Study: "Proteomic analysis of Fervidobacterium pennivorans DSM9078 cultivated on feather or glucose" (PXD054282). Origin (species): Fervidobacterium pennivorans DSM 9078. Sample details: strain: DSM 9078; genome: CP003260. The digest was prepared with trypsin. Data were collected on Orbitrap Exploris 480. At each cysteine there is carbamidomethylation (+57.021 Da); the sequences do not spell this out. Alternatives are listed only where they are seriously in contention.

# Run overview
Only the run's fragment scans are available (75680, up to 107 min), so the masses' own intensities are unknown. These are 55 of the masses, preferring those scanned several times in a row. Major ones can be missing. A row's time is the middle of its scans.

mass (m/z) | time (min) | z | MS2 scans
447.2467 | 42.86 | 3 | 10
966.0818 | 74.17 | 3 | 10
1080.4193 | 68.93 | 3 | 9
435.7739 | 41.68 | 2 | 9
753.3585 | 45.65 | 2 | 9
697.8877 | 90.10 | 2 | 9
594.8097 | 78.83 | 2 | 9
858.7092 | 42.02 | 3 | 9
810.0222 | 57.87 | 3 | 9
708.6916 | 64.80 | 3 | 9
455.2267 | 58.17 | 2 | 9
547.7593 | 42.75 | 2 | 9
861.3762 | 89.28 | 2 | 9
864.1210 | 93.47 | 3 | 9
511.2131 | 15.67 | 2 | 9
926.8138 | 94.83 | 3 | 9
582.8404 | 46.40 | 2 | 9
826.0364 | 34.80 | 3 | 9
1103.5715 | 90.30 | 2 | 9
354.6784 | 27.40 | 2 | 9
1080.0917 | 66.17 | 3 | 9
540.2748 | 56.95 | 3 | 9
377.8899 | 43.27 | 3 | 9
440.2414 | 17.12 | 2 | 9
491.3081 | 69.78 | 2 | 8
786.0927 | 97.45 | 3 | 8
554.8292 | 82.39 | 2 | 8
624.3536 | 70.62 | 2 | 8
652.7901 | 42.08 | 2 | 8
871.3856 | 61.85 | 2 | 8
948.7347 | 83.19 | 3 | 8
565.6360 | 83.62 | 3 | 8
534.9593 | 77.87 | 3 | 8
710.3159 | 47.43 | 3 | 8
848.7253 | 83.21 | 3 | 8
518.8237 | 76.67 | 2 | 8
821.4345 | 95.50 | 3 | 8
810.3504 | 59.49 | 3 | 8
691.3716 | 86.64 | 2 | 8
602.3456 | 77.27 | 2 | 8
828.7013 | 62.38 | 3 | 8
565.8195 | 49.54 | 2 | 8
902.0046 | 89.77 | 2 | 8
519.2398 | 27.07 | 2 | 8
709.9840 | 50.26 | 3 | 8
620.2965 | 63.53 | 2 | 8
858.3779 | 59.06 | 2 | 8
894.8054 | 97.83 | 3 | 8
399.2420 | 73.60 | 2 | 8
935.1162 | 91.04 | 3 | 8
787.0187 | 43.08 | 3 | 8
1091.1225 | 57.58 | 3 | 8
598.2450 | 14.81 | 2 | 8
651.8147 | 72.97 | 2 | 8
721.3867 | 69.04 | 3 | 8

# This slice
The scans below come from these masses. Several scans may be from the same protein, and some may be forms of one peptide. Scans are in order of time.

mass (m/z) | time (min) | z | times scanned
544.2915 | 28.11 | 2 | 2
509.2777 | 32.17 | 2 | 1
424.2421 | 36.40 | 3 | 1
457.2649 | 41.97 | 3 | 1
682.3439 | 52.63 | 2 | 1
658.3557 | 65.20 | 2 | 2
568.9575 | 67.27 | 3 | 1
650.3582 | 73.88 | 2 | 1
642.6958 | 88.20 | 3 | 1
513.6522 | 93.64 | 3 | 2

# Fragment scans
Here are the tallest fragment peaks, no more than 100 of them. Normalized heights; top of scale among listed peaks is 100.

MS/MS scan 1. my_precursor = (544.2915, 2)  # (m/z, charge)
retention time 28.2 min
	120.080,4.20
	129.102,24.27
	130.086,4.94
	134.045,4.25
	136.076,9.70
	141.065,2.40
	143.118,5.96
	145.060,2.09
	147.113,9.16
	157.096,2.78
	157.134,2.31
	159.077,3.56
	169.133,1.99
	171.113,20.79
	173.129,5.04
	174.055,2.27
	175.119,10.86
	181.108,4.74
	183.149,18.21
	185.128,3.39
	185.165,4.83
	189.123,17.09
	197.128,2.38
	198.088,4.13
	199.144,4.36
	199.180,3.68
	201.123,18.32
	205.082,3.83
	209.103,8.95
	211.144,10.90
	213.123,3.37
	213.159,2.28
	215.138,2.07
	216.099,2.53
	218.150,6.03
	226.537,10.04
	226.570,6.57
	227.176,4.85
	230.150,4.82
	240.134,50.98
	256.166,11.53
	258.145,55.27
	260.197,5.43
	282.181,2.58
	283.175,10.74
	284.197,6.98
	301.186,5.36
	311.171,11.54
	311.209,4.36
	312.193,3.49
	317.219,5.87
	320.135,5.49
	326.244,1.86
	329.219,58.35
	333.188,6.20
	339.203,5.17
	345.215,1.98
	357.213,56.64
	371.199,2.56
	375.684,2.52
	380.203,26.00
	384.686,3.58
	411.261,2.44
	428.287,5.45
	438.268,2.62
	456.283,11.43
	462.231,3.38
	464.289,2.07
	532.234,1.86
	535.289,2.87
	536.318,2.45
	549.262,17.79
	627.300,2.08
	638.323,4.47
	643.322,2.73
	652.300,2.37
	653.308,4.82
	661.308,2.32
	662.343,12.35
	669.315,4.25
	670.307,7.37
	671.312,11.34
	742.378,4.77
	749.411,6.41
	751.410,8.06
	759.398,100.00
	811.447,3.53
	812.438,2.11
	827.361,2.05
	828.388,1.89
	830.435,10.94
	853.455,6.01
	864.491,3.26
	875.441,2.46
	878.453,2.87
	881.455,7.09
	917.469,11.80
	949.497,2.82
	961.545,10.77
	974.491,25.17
Top hit: LGSAPLSEGTR
Posterior probability: 0.99
Ion assignments:
y1 175.12
y3 333.19
y4 462.23
y5 549.26
y6 662.34
y7 759.40
y7(2+) 380.20
y8 830.44
y9 917.47
y10 974.49
b2 171.11
b3 258.15
y5-NH3 532.23
y7-NH3 742.38
y7-H2O(2+) 371.20
b3-H2O 240.13
b4-H2O 311.17
a2 143.12
a3 230.15
p-H2O(2+) 535.29
int(SA-H2O) 141.07
int(GS) 145.06
int(SA) 159.08
int(LS-CO) 173.13
int(PL-CO) 183.15
int(GSA-H2O) 198.09
int(LS) 201.12
int(PL) 211.14
int(GSA) 216.10
int(APL) 282.18

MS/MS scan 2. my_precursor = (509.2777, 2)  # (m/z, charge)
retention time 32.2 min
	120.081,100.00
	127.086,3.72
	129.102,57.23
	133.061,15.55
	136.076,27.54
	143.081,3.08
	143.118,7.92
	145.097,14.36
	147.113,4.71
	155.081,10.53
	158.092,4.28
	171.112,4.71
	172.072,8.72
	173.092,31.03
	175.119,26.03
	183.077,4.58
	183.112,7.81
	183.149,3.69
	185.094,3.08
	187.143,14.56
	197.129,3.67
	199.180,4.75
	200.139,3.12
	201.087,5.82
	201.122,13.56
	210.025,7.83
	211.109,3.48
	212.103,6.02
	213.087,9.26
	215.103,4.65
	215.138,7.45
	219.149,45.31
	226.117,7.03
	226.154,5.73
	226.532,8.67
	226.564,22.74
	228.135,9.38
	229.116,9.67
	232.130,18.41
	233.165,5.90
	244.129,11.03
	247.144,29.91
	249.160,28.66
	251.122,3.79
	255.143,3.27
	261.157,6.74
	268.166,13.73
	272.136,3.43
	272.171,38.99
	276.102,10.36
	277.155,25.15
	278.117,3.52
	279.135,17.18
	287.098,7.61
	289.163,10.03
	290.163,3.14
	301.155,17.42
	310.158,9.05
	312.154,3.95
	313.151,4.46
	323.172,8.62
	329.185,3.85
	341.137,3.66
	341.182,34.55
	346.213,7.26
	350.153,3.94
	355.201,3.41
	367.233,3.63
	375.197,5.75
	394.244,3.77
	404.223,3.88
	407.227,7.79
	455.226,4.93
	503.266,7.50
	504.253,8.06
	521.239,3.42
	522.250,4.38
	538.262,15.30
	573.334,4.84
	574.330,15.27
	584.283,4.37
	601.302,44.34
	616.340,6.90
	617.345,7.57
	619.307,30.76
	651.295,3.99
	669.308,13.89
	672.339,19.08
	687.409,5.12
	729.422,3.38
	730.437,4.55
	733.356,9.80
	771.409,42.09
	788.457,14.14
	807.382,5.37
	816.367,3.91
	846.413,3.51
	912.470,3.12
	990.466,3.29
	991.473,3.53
Top hit: FVVAPSAGNR
Posterior probability: 0.99
Ion assignments:
y1 175.12
y2 289.16
y5 504.25
y6 601.30
y6(2+) 301.16
y7 672.34
y8 771.41
b2 247.14
b3 346.21
y1-NH3 158.09
y2-NH3 272.14
y6-NH3 584.28
a2 219.15
int(VAP) 268.17
int(PSAG) 313.15
int(VVAP) 367.23
immonium F 120.08

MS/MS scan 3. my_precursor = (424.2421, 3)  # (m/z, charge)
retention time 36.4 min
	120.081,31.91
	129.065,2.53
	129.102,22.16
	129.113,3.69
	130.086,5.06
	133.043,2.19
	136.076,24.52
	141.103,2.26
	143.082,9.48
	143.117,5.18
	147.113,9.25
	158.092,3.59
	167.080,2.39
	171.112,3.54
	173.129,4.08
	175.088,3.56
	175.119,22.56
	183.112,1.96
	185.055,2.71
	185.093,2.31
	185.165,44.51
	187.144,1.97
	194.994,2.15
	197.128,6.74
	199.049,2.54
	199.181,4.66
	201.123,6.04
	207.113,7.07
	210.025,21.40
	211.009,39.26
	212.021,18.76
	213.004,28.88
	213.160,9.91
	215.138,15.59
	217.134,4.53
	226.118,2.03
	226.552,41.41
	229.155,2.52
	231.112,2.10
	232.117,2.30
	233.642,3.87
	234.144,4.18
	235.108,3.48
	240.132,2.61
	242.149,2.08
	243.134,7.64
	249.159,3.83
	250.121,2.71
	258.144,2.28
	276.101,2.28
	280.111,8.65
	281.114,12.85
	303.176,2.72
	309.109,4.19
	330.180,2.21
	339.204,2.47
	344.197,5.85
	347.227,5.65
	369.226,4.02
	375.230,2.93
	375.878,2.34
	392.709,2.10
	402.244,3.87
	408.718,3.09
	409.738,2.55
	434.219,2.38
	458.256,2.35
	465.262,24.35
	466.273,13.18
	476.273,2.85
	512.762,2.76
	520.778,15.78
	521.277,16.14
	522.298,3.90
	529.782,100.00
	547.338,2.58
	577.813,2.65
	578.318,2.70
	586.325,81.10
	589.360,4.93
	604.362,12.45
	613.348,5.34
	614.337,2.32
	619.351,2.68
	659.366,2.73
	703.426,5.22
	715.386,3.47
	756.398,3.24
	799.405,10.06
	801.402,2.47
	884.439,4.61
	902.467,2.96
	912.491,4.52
Top hit: VLEIEREVQR
Posterior probability: 0.99
Ion assignments:
y1 175.12
y2 303.18
y3 402.24
y5(2+) 344.20
y6(2+) 408.72
y7(2+) 465.26
y8(2+) 529.78
y9(2+) 586.33
b2 213.16
y1-NH3 158.09
y6-NH3 799.41
y7-NH3 912.49
y8-H2O(2+) 520.78
y9-NH3(2+) 577.81
a2 185.17
int(LE-CO) 215.14
int(LE) 243.13
immonium R 129.11
y8-H2O(2+) iso1 521.28
y9-NH3(2+) iso1 578.32

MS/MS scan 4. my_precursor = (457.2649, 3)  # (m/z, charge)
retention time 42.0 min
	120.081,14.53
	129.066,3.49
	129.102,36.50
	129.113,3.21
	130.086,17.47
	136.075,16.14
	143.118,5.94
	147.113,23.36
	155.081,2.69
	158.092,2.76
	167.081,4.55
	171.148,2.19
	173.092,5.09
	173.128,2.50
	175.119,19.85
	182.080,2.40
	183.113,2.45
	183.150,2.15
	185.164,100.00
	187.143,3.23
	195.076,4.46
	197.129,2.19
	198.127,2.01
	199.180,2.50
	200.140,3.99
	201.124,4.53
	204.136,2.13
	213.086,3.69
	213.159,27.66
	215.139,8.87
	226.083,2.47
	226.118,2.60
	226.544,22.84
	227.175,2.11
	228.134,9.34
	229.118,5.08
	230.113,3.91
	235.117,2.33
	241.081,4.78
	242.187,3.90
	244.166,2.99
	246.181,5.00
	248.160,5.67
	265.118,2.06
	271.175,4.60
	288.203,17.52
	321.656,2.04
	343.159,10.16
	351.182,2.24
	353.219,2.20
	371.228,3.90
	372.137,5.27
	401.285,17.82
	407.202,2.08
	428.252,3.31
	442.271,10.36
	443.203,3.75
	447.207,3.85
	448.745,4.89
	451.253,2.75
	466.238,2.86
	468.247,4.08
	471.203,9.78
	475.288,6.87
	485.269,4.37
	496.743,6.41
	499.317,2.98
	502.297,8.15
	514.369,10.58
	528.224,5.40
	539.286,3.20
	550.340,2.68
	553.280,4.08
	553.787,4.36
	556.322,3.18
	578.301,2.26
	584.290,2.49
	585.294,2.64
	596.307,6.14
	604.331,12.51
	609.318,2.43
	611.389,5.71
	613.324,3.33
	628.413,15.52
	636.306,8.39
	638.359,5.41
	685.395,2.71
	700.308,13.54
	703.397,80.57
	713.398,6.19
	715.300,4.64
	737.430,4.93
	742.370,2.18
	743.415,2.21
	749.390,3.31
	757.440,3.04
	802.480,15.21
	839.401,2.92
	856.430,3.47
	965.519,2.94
Top hit: KLENQENLLLR
Posterior probability: 0.99
Ion assignments:
y1 175.12
y2 288.20
y3 401.29
y4 514.37
y5 628.41
b2 242.19
b3 371.23
b4 485.27
b5 613.32
b6 742.37
y1-NH3 158.09
y2-NH3 271.18
y5-NH3 611.39
b3-H2O 353.22
b4-NH3 468.25
b5-NH3 596.31
b7-NH3 839.40
p-H2O(3+) 451.25
p(2+) 685.40
immonium R 129.11

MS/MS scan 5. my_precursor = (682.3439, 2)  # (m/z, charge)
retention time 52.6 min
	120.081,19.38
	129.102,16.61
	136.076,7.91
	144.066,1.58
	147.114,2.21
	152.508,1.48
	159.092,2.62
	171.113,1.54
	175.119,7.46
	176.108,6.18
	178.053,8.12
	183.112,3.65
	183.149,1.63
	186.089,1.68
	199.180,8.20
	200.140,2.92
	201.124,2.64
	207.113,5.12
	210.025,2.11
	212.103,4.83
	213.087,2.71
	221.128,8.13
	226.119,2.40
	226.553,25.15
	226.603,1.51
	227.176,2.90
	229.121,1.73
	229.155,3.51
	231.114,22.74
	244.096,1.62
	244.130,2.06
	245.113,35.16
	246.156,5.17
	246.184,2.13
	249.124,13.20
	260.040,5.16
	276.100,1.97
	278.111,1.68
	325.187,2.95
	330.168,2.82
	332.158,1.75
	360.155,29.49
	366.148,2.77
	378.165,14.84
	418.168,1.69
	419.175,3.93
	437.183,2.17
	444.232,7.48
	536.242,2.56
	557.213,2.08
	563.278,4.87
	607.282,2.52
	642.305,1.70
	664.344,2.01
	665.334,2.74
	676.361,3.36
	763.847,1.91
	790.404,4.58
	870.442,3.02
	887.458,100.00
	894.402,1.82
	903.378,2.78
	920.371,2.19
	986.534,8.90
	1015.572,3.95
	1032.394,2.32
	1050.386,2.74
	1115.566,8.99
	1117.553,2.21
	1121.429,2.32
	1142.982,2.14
Top hit: FTEVPNLSTEAR
Posterior probability: 0.99
Ion assignments:
y1 175.12
y2 246.16
y5 563.28
y6 676.36
y7 790.40
y8 887.46
y8(2+) 444.23
y9 986.53
y10 1115.57
b2 249.12
b3 378.17
y6-NH3(2+) 330.17
b2-H2O 231.11
b3-H2O 360.16
b8-H2O 870.44
a2 221.13
int(LS-H2O) 183.11
int(LS) 201.12
int(PN) 212.10
int(PNL) 325.19
int(PNLSTE) 642.31
immonium F 120.08

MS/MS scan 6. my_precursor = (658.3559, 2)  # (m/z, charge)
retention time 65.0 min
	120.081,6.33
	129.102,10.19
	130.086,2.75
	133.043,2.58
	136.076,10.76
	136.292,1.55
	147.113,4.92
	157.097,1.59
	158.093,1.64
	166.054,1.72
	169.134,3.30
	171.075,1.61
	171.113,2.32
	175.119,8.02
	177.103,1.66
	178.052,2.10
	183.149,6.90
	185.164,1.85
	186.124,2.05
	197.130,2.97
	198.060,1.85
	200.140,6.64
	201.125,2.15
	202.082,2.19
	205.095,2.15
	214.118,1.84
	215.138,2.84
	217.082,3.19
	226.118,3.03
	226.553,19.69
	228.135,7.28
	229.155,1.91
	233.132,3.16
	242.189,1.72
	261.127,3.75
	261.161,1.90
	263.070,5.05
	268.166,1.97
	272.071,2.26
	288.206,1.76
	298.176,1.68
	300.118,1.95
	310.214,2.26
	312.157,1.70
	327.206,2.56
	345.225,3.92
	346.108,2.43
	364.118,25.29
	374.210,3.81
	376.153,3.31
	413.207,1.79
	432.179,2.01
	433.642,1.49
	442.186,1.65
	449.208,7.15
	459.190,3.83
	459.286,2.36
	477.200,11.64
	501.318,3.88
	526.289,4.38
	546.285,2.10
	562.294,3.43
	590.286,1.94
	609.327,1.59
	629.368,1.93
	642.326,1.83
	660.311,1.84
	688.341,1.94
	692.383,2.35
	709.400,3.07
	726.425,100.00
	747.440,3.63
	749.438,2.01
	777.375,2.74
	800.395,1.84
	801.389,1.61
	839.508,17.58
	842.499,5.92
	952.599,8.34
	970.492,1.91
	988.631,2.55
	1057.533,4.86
Top hit: TDM[Oxidation]LLPQGVGLR
Posterior probability: 0.99
Ion assignments:
y1 175.12
y2 288.21
y3 345.23
y5 501.32
y6 629.37
y7 726.43
y8 839.51
y9 952.60
b2 217.08
b3 364.12
b4 477.20
b5 590.29
y1-NH3 158.09
y7-NH3 709.40
b3-CH4SO 300.12
b3-H2O 346.11
b4-H2O 459.19
b5-CH4SO 526.29
a4 449.21
a5 562.29
int(GV-CO) 129.10
int(GV) 157.10
int(GL) 171.11
int(GVG) 214.12
int(PQ) 226.12
int(M[Oxidation]L-CO) 233.13
int(M[Oxidation]L) 261.13
int(DM[Oxidation]) 263.07
int(M[Oxidation]LL) 374.21
int(DM[Oxidation]L) 376.15

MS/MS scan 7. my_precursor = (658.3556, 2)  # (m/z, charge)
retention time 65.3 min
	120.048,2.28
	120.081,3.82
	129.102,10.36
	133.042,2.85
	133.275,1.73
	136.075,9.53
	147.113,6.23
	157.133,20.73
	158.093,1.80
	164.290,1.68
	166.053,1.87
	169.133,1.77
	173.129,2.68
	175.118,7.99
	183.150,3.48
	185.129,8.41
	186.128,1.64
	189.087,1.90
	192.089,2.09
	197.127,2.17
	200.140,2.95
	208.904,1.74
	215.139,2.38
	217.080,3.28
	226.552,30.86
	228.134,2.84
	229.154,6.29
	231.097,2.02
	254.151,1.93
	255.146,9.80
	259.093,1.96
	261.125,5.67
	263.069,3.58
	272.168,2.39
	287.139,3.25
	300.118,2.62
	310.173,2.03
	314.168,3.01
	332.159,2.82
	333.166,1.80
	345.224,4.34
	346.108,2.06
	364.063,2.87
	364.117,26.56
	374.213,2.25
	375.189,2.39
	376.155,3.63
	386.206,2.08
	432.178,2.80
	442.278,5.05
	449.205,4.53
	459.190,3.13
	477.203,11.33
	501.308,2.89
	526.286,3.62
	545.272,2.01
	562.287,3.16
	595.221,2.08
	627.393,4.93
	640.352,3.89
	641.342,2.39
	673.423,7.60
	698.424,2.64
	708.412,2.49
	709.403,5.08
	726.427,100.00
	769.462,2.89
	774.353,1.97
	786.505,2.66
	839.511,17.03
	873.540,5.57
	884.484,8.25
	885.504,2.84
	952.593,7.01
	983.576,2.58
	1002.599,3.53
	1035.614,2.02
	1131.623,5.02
Same precursor as scan 6 and at about the same time. Shared peaks include that scan's b3, b4, y1, y3, y5, y7, y8 and y9.
Top hit: TDM[Oxidation]LLPQGVGLR
Posterior probability: 0.99
Ion assignments:
y1 175.12
y3 345.22
y5 501.31
y7 726.43
y8 839.51
y9 952.59
b2 217.08
b3 364.12
b4 477.20
y1-NH3 158.09
y7-NH3 709.40
b3-CH4SO 300.12
b3-H2O 346.11
b4-H2O 459.19
b5-CH4SO 526.29
a2 189.09
a4 449.21
int(M[Oxidation]L) 261.13
int(DM[Oxidation]) 263.07
int(M[Oxidation]LL) 374.21
int(DM[Oxidation]L) 376.16

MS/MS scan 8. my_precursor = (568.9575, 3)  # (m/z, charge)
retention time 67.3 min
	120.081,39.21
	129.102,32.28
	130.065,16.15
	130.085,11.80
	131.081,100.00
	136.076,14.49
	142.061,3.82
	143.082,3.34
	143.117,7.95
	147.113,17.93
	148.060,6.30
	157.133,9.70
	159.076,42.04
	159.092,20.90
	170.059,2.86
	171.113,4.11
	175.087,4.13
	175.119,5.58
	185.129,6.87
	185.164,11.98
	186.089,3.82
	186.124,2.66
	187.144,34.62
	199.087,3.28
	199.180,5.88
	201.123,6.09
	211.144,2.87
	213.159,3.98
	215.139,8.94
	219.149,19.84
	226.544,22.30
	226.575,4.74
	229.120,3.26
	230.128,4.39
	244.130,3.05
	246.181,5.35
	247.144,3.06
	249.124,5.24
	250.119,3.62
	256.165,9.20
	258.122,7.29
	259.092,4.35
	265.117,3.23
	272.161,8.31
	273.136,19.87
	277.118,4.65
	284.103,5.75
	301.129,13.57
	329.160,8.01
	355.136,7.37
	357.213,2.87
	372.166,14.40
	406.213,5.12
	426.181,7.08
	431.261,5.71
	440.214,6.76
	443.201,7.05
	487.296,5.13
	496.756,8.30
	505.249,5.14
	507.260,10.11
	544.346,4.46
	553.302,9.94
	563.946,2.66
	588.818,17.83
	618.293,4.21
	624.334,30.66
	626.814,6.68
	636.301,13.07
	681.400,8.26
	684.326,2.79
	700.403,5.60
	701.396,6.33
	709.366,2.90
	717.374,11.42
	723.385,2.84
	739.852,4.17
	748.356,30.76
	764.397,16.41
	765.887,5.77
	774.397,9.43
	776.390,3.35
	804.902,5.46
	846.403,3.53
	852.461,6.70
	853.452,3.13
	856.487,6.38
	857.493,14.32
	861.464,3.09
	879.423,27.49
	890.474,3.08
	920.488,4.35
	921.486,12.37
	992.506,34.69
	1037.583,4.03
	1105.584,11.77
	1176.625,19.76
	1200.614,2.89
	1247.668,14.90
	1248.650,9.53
Top hit: VFEEYENLHIGNLK
Posterior probability: 0.90
Ion assignments:
y1 147.11
y4 431.26
y5 544.35
y6 681.40
y9 1037.58
b2 247.14
y1-H2O 129.10
y1-NH3 130.09
y3-NH3 357.21
a2 219.15
immonium F 120.08
immonium Y 136.08

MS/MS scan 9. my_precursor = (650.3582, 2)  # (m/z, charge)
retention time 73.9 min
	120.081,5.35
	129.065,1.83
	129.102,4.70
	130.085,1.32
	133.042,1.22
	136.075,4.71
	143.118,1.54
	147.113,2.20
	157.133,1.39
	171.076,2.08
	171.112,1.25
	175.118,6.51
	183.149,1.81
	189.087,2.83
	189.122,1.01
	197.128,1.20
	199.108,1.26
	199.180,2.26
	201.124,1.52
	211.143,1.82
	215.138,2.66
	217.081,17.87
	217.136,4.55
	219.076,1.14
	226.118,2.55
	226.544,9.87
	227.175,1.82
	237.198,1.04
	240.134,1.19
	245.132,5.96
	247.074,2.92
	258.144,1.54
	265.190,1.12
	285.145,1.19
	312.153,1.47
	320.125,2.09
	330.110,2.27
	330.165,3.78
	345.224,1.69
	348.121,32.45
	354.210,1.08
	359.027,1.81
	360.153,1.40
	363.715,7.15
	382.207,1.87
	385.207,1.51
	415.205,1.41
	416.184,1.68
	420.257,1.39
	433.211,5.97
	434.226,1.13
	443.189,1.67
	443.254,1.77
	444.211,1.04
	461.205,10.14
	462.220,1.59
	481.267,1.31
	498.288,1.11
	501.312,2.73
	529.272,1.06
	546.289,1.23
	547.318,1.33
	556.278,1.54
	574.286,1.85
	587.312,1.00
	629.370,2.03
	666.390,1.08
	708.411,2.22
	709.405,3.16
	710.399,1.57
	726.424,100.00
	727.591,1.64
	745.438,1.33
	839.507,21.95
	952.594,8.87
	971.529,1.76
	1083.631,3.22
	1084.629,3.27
Relative to scan 7, this peptide measures about 15.99 Da lighter. Recurring here: scan 7's b2, y1, y3, y5, y7, y8 and y9. Shifted by that mass: scan 7's b3 to 348.12, b4 to 461.21.
Top hit: TDMLLPQGVGLR
Posterior probability: 0.99
Ion assignments:
y1 175.12
y3 345.22
y5 501.31
y6 629.37
y7 726.42
y7(2+) 363.72
y8 839.51
y8(2+) 420.26
y9 952.59
y10 1083.63
b2 217.08
b3 348.12
b4 461.21
b5 574.29
b3-H2O 330.11
b5-H2O 556.28
a2 189.09
a3 320.13
a4 433.21
int(GL-CO) 143.12
int(GL) 171.11
int(LP-CO) 183.15
int(LL-CO) 199.18
int(LP) 211.14
int(ML-CO) 217.14
int(PQ) 226.12
int(LL) 227.18
int(ML) 245.13
int(DM) 247.07
int(PQGV) 382.21
y10 iso1 1084.63

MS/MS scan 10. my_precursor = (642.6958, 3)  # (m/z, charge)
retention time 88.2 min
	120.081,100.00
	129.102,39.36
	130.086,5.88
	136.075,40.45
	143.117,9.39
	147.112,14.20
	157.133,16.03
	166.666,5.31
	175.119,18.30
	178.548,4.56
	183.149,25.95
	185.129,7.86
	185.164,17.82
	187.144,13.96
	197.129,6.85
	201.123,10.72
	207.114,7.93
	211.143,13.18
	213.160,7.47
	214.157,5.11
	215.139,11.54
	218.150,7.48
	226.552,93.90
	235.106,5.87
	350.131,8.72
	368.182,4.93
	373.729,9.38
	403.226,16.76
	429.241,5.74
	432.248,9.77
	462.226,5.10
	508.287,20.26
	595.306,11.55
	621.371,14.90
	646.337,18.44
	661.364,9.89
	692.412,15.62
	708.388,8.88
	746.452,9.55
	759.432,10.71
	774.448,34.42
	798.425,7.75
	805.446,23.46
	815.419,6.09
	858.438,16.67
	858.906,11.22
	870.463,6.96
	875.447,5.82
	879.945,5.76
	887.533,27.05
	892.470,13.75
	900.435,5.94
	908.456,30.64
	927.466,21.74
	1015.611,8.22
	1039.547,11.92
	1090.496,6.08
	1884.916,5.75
Top hit: IIRDYLIFSPLYGEVK
Posterior probability: 0.99
Ion assignments:
y1 147.11
y4 432.25
y5 595.31
y6 708.39
y7 805.45
y7(2+) 403.23
y8 892.47
y9 1039.55
b5 661.36
b6 774.45
b7 887.53
y1-H2O 129.10
y1-NH3 130.09
y8-NH3 875.45
a6 746.45
int(YGE) 350.13
immonium F 120.08
immonium Y 136.08

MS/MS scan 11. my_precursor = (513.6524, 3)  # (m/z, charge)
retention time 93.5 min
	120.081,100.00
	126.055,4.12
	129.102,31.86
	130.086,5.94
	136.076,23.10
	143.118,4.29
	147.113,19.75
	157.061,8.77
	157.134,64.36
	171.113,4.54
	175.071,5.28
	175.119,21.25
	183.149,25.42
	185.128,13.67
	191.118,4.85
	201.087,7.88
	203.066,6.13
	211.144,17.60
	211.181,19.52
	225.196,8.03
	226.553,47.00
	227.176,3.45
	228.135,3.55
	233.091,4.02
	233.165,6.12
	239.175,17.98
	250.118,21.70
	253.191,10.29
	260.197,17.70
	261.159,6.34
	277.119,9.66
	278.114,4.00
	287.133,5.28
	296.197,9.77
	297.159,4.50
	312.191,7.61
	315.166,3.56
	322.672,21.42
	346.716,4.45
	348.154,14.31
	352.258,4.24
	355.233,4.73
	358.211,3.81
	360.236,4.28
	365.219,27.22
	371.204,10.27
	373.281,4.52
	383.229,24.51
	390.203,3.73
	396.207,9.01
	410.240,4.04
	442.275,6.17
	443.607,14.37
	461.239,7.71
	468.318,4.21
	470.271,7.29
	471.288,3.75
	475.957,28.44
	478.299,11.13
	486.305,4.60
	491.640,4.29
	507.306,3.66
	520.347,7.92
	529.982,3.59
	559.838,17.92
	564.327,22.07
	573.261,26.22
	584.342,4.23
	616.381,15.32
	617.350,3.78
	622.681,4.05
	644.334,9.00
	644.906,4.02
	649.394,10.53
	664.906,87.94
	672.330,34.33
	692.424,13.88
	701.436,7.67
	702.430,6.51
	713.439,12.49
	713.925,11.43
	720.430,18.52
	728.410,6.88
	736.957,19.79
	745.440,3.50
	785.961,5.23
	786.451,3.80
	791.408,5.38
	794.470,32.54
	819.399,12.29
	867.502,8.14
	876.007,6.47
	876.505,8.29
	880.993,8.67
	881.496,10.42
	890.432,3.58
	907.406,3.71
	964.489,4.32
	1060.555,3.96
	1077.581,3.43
Top hit: IPPLFLISEVVRR
Posterior probability: 0.99
Ion assignments:
y1 175.12
y8(2+) 486.31
y9(2+) 559.84
y10(2+) 616.38
y11(2+) 664.91
y11(3+) 443.61
y12(2+) 713.44
y12(3+) 475.96
b2 211.14
y6-NH3 728.41
a2 183.15
int(PLF) 358.21
immonium F 120.08
Apparently also in the isolation window: SDVRDVFAEFIIK (3+), giving y1 147.11, b2 203.07, y2 260.20, y3 373.28, y4 520.35, b5 573.26, y5 649.39, b6 672.33, y6 720.43, b7 819.40, y7 867.50, b8 890.43

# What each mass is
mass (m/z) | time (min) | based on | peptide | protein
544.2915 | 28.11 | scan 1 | LGSAPLSEGTR | mnmG
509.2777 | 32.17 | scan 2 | FVVAPSAGNR | Permease component of ribose/xylose/arabinose/galactoside ABC-type transporters (H9UE08)
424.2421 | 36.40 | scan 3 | VLEIEREVQR | mnmG
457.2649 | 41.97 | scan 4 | KLENQENLLLR | mnmG
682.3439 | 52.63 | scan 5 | FTEVPNLSTEAR | mnmG
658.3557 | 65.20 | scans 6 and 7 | TDM[Oxidation]LLPQGVGLR | Permease component of ribose/xylose/arabinose/galactoside ABC-type transporters (H9UE08)
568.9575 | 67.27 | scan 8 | VFEEYENLHIGNLK | mnmG
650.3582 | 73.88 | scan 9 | TDMLLPQGVGLR | Permease component of ribose/xylose/arabinose/galactoside ABC-type transporters (H9UE08)
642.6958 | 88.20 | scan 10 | IIRDYLIFSPLYGEVK | mnmG
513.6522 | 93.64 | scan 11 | IPPLFLISEVVRR | Permease component of ribose/xylose/arabinose/galactoside ABC-type transporters (H9UE08)

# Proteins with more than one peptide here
- Scans 1, 3, 4, 5, 8 and 10: 6 peptides of tRNA uridine 5-carboxymethylaminomethyl modification enzyme MnmG (mnmG, H9UET2). These scans cover residues 122-132, 265-280, 478-487, 510-520 and 571-596 of its 631 residues.
- Scans 2, 6, 7, 9 and 11: 3 peptides of Permease component of ribose/xylose/arabinose/galactoside ABC-type transporters (Ferpe_1693, H9UE08). These scans cover residues 35-47, 158-169 and 311-320 of its 356 residues.